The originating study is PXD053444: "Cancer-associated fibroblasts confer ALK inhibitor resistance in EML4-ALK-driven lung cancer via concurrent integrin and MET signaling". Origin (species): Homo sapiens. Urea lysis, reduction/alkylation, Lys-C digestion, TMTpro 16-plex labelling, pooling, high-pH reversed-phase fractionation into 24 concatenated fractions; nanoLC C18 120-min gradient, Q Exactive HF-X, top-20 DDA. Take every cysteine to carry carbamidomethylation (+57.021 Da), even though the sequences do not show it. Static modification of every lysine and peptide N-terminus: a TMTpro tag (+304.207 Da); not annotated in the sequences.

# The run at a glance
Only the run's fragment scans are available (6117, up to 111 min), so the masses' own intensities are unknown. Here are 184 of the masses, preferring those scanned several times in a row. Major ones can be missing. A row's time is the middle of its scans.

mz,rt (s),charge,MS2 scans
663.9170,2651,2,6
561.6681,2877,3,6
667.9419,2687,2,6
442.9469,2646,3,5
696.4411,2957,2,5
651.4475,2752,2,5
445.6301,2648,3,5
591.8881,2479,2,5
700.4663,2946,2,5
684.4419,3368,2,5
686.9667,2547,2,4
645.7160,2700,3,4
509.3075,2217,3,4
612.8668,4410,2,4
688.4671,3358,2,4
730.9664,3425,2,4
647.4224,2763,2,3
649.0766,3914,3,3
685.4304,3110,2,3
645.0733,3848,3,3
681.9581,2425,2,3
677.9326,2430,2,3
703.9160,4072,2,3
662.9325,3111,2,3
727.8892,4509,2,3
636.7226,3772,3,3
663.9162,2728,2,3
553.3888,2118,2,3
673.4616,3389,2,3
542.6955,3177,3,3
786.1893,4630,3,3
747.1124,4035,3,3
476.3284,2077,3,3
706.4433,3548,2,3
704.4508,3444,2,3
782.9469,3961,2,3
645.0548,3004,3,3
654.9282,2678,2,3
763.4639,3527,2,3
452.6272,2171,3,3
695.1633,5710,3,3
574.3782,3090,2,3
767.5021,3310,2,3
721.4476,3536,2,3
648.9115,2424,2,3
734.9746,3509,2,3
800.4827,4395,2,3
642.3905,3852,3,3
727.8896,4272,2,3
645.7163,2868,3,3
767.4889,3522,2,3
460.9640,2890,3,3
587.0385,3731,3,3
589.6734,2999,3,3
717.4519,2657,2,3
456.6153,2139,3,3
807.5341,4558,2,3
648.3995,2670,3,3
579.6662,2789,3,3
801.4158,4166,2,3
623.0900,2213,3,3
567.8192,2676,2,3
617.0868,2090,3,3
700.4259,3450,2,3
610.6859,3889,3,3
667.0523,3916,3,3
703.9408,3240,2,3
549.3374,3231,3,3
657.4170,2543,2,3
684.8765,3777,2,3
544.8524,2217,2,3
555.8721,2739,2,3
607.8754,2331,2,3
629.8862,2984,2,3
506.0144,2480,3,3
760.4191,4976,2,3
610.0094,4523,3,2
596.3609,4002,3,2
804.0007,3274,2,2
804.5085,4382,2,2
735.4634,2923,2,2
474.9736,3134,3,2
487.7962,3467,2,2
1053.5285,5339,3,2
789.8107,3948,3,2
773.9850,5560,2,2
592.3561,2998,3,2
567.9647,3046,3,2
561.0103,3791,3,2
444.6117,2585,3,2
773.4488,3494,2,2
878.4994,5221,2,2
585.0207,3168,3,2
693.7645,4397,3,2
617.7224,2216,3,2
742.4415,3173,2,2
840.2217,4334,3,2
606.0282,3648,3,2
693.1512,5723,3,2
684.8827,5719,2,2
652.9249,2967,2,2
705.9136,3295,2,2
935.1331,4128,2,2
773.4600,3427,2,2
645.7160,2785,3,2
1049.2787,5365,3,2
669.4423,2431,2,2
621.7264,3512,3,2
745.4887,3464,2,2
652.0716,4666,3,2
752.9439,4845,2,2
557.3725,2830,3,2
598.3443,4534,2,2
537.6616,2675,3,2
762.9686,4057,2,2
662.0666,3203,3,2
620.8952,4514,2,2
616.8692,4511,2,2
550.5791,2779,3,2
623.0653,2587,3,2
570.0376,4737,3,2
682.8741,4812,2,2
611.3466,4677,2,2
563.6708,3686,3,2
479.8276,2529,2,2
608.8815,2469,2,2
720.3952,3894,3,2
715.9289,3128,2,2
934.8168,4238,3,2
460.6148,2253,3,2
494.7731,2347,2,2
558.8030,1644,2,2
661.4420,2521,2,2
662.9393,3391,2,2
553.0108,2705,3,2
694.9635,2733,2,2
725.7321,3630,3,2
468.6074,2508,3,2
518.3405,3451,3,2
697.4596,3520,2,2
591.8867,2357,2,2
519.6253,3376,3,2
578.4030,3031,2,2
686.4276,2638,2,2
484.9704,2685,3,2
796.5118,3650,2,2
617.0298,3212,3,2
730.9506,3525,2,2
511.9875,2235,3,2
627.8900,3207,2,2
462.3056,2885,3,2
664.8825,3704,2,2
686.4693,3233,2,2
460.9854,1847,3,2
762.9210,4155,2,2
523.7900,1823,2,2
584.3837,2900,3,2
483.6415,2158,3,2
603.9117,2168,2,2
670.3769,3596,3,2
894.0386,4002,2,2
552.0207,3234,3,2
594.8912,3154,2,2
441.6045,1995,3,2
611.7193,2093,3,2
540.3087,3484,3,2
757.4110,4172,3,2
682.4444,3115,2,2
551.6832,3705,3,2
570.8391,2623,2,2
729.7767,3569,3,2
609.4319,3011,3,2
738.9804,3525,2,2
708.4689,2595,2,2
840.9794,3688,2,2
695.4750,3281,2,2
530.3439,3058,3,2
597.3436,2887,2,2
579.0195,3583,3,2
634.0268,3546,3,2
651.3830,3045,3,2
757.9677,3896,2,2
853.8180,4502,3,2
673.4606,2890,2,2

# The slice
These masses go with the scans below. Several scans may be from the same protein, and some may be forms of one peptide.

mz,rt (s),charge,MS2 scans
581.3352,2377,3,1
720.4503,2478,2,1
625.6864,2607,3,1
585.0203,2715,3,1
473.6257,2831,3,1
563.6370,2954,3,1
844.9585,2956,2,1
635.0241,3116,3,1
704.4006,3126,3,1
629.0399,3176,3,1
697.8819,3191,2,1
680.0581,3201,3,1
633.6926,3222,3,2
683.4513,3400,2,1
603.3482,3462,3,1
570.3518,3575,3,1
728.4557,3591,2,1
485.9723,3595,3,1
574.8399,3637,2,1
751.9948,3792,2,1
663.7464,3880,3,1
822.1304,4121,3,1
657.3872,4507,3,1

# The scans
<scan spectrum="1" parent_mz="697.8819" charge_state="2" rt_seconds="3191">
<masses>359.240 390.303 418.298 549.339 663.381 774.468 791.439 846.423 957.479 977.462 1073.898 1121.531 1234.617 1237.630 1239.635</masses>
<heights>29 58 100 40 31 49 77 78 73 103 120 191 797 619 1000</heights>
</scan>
Candidates:
- LMNQMNARL 0.99
From: Hydroxysteroid dehydrogenase-like protein 2 (HSDL2, Q6YN16)
Peak annotations: y8 at 977.462; b1 at 418.298; y7 at 846.423; b4 at 791.439; a1 at 390.303; b2 at 549.339; b3 at 663.381; y3 at 359.240

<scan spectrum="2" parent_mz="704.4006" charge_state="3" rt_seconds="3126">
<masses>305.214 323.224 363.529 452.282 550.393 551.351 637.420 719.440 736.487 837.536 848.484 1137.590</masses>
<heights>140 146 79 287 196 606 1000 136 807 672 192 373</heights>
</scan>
Candidates:
- FVPAEMGTHTVSVK 0.99
From: Filamin-A (FLNA, P21333)
Peak annotations: y3 at 637.420; y4 at 736.487; y5 at 837.536; b2 at 551.351; b8 at 1137.590; b1 at 452.282; y2 at 550.393; b5 at 848.484; cleaved tag at 305.214; b4 at 719.440

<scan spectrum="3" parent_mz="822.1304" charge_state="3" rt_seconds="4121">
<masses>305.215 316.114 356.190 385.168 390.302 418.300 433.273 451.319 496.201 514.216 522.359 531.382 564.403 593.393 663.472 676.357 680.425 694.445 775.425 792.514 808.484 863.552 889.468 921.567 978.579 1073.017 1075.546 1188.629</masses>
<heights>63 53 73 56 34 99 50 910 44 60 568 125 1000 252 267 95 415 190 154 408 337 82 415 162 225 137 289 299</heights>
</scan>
Candidates:
- QQDVNWLGQGLIQSAAK 0.99
From: Dystonin (DST, Q03001)
Peak annotations: y1 at 451.319; y2 at 522.359; y4 at 680.425; b5 at 889.468; y5 at 808.484; b7 at 1188.629; b6 at 1075.546; y3 at 593.393; y6 at 921.567; b4 at 775.425; b3 at 676.357; internal-LGQG at 356.190; cleaved tag at 305.215; b1 at 433.273

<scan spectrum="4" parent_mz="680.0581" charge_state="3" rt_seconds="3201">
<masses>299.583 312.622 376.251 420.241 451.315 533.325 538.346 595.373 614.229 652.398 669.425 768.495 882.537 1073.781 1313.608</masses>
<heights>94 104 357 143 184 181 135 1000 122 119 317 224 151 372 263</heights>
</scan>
Candidates:
- APPVVGGFNSNVGSK 0.99
From: D-glucuronyl C5-epimerase (GLCE, O94923)
Peak annotations: y3 at 595.373; b1 at 376.251; b4 at 669.425; b5 at 768.495; y1 at 451.315; b7 at 882.537; y2 at 538.346

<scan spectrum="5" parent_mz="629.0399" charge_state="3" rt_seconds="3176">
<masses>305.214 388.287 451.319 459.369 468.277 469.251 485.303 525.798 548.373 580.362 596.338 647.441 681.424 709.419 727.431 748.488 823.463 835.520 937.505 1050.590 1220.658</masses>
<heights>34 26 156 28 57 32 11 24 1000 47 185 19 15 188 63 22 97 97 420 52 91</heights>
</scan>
Candidates:
- YQINNISTVPK 0.99
From: Tight junction protein 1 (TJP1, Q07157)
Peak annotations: y2 at 548.373; b5 at 937.505; b3 at 709.419; b2 at 596.338; y1 at 451.319; b4 at 823.463; y5 at 835.520; b8-H2O at 1220.658; b1 at 468.277; b6 at 1050.590; cleaved tag at 305.214; y4 at 748.488; y3 at 647.441; a3 at 681.424

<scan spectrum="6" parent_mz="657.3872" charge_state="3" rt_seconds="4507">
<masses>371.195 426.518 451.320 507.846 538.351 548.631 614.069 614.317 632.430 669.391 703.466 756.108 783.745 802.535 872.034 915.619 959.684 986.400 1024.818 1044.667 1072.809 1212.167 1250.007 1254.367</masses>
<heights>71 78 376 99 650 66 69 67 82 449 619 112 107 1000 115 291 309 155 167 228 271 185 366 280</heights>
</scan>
Candidates:
- ITLAVLEQEMSK 0.99
From: Ectopic P granules protein 5 homolog (EPG5, Q9HCE0)
Peak annotations: b5 at 802.535; y2 at 538.351; b4 at 703.466; y3 at 669.391; y1 at 451.320; b6 at 915.619; b7 at 1044.667; b3 at 632.430; internal-LEQ at 371.195

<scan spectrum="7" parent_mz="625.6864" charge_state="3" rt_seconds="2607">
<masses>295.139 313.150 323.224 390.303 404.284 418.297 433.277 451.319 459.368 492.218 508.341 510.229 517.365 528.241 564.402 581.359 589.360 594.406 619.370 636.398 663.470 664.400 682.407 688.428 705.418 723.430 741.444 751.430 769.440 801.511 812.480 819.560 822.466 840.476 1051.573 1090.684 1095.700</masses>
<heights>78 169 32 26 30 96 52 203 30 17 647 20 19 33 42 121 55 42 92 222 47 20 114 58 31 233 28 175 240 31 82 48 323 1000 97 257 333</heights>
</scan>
Candidates:
- LYTSAPNTSQGK 0.99
From: Deoxynucleotidyltransferase terminal-interacting protein 2 (DNTTIP2, Q5QJE6)
Peak annotations: b5 at 840.476; y2 at 508.341; b5-H2O at 822.466; b4 at 769.440; y4 at 723.430; y3 at 636.398; y1 at 451.319; b4-H2O at 751.430; internal-PNT at 313.150; b2 at 581.359; b3 at 682.407; b7 at 1051.573; b1 at 418.297; y3-NH3 at 619.370; a5 at 812.480; internal-PNT-H2O at 295.139; internal-PNTSQ at 528.241; y4-H2O at 705.418; a4 at 741.444; a1 at 390.303; b3-H2O at 664.400

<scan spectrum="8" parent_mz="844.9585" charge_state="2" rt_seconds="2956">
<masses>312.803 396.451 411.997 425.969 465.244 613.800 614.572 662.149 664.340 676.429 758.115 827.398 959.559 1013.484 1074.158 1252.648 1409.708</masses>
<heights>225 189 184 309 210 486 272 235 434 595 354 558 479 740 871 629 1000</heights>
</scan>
Candidates:
- CAQYWPQK 0.95
From: Tyrosine-protein phosphatase non-receptor type 1 (PTPN1, P18031)
Peak annotations: b5 at 1013.484; y3 at 676.429; b4 at 827.398; b3 at 664.340; b1 at 465.244

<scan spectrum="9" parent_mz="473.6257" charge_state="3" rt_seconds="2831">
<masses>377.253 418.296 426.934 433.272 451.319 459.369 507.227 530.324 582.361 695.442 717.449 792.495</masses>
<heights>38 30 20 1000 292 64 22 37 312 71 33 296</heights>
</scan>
Candidates:
- QPPPLMK 0.99
From: Tumor protein p53-inducible protein 11 (TP53I11, O14683)
Peak annotations: b1 at 433.272; y2 at 582.361; y4 at 792.495; y1 at 451.319; y3 at 695.442; b2 at 530.324

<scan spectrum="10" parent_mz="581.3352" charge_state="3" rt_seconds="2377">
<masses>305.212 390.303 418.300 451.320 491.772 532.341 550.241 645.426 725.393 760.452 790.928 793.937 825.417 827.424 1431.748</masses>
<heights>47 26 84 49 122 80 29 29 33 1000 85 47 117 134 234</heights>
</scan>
Candidates:
- LNIDTRNCK 0.99
From: Actin-related protein 2 (ACTR2, P61160)
Peak annotations: b4 at 760.452; y5^2+ at 491.772; b1 at 418.300; b2 at 532.341; y1 at 451.320; cleaved tag at 305.212; y3 at 725.393; b3 at 645.426; a1 at 390.303

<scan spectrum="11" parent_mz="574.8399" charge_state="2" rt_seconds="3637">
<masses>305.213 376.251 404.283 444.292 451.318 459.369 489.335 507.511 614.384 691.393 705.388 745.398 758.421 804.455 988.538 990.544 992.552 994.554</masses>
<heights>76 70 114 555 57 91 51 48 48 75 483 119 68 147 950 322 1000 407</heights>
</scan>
Candidates:
- VWDVIGR 0.55
From: Copper chaperone for superoxide dismutase (CCS, O14618), if the peptide is right
Peak annotations: y4 at 444.292; b3 at 705.388; b4 at 804.455; y6 at 745.398; b1 at 404.283; cleaved tag at 305.213

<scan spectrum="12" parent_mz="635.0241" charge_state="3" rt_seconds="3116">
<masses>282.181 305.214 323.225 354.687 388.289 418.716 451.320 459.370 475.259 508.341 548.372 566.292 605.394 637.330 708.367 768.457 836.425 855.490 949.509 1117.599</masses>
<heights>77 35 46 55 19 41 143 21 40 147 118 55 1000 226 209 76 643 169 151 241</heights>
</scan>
Candidates:
- TCAAQLVSYPGK 0.99
From: Nuclear cap-binding protein subunit 1 (NCBP1, Q09161)
Peak annotations: y3 at 605.394; b5 at 836.425; b8-H2O at 1117.599; b3 at 637.330; b4 at 708.367; y5 at 855.490; b6 at 949.509; y2 at 508.341; y1 at 451.320; y4 at 768.457; b2 at 566.292; cleaved tag at 305.214

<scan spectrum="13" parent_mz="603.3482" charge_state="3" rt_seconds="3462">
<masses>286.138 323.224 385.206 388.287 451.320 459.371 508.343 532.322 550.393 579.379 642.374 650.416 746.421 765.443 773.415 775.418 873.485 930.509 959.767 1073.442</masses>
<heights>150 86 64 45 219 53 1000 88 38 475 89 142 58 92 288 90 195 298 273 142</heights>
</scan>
Candidates: no peptide assigned

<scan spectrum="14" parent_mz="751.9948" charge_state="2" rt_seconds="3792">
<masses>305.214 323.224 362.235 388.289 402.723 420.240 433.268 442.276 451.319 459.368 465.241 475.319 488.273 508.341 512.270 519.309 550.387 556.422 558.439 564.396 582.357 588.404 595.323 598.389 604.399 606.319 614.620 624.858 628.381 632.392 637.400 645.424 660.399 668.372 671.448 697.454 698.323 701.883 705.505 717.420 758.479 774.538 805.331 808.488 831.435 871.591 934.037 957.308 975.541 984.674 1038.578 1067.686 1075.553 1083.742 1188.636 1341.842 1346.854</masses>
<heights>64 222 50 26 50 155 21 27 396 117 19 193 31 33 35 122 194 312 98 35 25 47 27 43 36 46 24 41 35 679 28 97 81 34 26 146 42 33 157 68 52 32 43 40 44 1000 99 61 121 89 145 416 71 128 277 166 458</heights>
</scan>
Candidates:
- DVLPPIIK 0.95
From: Dystonin (DST, Q03001) (or a close relative)
Peak annotations: y5 at 871.591; b3 at 632.392; y1 at 451.319; b1 at 420.240; y7 at 1083.742; b2 at 519.309; y6 at 984.674; cleaved tag at 305.214; b5-H2O at 808.488; a3 at 604.399; y2 at 564.396; y4 at 774.538

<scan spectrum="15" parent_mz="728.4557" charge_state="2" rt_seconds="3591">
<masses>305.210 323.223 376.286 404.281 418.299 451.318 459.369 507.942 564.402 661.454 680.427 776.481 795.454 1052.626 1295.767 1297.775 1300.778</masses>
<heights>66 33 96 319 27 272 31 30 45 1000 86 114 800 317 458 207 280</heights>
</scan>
Candidates:
- VYIDPLK 0.99
From: Procollagen-lysine,2-oxoglutarate 5-dioxygenase 2 (PLOD2, O00469)
Peak annotations: y3 at 661.454; b4 at 795.454; b1 at 404.281; y6 at 1052.626; y1 at 451.318; y4 at 776.481; a1 at 376.286; b3 at 680.427; y2 at 564.402

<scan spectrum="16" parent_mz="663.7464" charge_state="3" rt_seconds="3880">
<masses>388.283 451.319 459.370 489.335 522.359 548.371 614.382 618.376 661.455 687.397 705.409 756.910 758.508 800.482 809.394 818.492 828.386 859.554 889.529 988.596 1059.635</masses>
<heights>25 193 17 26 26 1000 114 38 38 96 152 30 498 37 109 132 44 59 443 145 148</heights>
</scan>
Candidates:
- AIESIAVAATPIPK 0.99
From: Dipeptidyl peptidase 1 (CTSC, P53634)
Peak annotations: y2 at 548.371; y4 at 758.508; b6 at 889.529; y1 at 451.319; b4 at 705.409; b8 at 1059.635; b7 at 988.596; b5 at 818.492; b4-H2O at 687.397; y5 at 859.554; y3 at 661.455; b3 at 618.376; b5-H2O at 800.482; b2 at 489.335

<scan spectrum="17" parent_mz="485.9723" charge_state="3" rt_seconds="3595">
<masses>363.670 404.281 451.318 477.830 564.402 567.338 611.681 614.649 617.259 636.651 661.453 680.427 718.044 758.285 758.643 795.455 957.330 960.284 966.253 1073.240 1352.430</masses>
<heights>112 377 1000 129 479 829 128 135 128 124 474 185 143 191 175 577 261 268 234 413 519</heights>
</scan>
The same neutral mass as scan 15, at another charge and at about the same time. Recurring here: that scan's b1, b3, b4, y1, y2 and y3.
Candidates:
- VYIDPLK 0.99
From: Procollagen-lysine,2-oxoglutarate 5-dioxygenase 2 (PLOD2, O00469)
Peak annotations: y1 at 451.318; b2 at 567.338; b4 at 795.455; y2 at 564.402; y3 at 661.453; b1 at 404.281; b3 at 680.427

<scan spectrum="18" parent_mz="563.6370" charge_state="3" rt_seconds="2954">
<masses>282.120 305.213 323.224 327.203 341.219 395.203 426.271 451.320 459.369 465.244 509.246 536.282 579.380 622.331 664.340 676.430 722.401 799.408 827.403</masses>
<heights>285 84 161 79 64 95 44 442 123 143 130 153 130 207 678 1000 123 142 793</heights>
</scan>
The same neutral mass as scan 8, in a different charge state and at about the same time. Recurring here: scan 8's b1, b3, b4 and y3.
Candidates:
- CAQYWPQK 0.90
From: Tyrosine-protein phosphatase non-receptor type 1 (PTPN1, P18031)
Peak annotations: y3 at 676.430; b4 at 827.403; b3 at 664.340; y1 at 451.320; b2 at 536.282; b1 at 465.244; a4 at 799.408; y2 at 579.380; cleaved tag at 305.213

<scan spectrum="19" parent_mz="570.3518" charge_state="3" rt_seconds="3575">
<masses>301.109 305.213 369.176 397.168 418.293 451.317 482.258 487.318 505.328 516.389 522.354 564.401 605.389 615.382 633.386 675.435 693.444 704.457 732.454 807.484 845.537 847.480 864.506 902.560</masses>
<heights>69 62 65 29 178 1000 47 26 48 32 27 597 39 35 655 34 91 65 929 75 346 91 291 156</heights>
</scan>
Candidates:
- ISQVLGNEIK 0.99
From: Tumor protein p53-inducible protein 11 (TP53I11, O14683)
Peak annotations: y1 at 451.317; b4 at 732.454; b3 at 633.386; y2 at 564.401; b5 at 845.537; y5 at 864.506; b1 at 418.293; b6 at 902.560; y3 at 693.444; y5-NH3 at 847.480; y4 at 807.484; a4 at 704.457; cleaved tag at 305.213; b2 at 505.328; a3 at 605.389; y3-H2O at 675.435; b2-H2O at 487.318

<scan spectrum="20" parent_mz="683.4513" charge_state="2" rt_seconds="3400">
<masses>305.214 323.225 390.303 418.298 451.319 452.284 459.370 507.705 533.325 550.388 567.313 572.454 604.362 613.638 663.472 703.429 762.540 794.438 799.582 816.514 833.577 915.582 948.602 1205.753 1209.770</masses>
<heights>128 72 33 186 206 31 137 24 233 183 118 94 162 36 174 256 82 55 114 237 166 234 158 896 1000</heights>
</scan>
Candidates:
- IDAVIVK 0.99
From: Polycystin-2 (PKD2, Q13563)
Peak annotations: b4 at 703.429; b5 at 816.514; b6 at 915.582; b2 at 533.325; y1 at 451.319; b1 at 418.298; y2 at 550.388; y3 at 663.472; y5 at 833.577; b3 at 604.362; y6 at 948.602; cleaved tag at 305.214; y4 at 762.540; a1 at 390.303

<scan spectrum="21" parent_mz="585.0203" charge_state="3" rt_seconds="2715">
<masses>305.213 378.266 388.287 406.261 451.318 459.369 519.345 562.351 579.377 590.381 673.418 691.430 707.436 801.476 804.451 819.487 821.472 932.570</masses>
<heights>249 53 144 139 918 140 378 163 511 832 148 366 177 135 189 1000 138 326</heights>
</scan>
Candidates:
- TLATQLNQQK 0.99
From: Dystonin (DST, Q03001)
Peak annotations: b5 at 819.487; y1 at 451.318; b3 at 590.381; y2 at 579.377; b2 at 519.345; b4 at 691.430; b6 at 932.570; cleaved tag at 305.213; y4-NH3 at 804.451; y3 at 707.436; y2-NH3 at 562.351; b4-H2O at 673.418; b1 at 406.261; y4 at 821.472; b5-H2O at 801.476; a1 at 378.266

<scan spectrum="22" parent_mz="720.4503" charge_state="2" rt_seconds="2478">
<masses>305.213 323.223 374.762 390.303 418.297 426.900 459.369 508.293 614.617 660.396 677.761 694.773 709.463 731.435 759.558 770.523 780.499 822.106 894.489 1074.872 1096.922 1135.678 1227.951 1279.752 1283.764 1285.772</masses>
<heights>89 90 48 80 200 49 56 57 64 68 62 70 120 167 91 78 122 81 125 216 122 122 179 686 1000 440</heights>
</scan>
Candidates: unidentified

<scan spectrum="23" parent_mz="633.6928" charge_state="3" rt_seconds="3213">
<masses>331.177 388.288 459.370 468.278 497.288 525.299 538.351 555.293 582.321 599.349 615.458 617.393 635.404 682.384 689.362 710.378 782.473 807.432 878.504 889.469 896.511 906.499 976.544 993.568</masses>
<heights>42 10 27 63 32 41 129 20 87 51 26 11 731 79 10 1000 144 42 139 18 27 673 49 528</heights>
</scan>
Candidates:
- YGGQPVPNFPSK 0.99
From: Filamin-A (FLNA, P21333)
Peak annotations: b4 at 710.378; y3 at 635.404; b6 at 906.499; y6 at 993.568; y4 at 782.473; y5-H2O at 878.504; y2 at 538.351; b3 at 582.321; a4 at 682.384; b1 at 468.278; y6-NH3 at 976.544; b5 at 807.432; b2 at 525.299; y6^2+ at 497.288; y5 at 896.511; internal-PVPNF at 555.293; b6-NH3 at 889.469; y3-H2O at 617.393

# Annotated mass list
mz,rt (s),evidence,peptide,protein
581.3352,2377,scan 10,LNIDTRNCK,ACTR2
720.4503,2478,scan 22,unlabelled,-
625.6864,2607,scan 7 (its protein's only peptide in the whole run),LYTSAPNTSQGK,DNTTIP2 (rests on one peptide)
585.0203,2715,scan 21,TLATQLNQQK,DST
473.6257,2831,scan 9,QPPPLMK,TP53I11
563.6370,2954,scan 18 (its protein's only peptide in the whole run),CAQYWPQK,PTPN1 (rests on one peptide)
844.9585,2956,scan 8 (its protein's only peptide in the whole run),CAQYWPQK,PTPN1 (rests on one peptide)
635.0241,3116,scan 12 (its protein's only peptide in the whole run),TCAAQLVSYPGK,NCBP1 (rests on one peptide)
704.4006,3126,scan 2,FVPAEMGTHTVSVK,FLNA
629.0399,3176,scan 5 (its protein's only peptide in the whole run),YQINNISTVPK,TJP1 (rests on one peptide)
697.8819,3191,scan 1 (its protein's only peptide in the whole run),LMNQMNARL,HSDL2 (rests on one peptide)
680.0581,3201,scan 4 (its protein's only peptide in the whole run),APPVVGGFNSNVGSK,GLCE (rests on one peptide)
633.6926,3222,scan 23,YGGQPVPNFPSK,FLNA
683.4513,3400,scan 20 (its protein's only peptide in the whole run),IDAVIVK,PKD2 (rests on one peptide)
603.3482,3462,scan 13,unlabelled,-
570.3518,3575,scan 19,ISQVLGNEIK,TP53I11
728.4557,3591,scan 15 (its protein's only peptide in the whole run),VYIDPLK,PLOD2 (rests on one peptide)
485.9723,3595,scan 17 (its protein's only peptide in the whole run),VYIDPLK,PLOD2 (rests on one peptide)
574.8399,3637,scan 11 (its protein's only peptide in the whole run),VWDVIGR (uncertain),"CCS, if the peptide is right (rests on one peptide)"
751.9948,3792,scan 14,DVLPPIIK,DST (or a close relative)
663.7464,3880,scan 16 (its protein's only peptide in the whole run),AIESIAVAATPIPK,CTSC (rests on one peptide)
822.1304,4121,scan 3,QQDVNWLGQGLIQSAAK,DST
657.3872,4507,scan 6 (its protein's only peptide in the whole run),ITLAVLEQEMSK,EPG5 (rests on one peptide)

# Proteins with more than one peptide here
- Scans 2 and 23: 2 peptides of Filamin-A (FLNA, P21333). These scans cover residues 1235-1246 and 2202-2215 of its 2647 residues.
- Scans 3, 14 and 21: 3 peptides of Dystonin (DST, Q03001). These scans cover residues 1326-1335, 2708-2715 and 5339-5355 of its 7570 residues. 1 of the peptides could also come from a close relative.
- Scans 9 and 19: 2 peptides of Tumor protein p53-inducible protein 11 (TP53I11, O14683). These scans cover residues 5-11 and 44-53 of its 189 residues.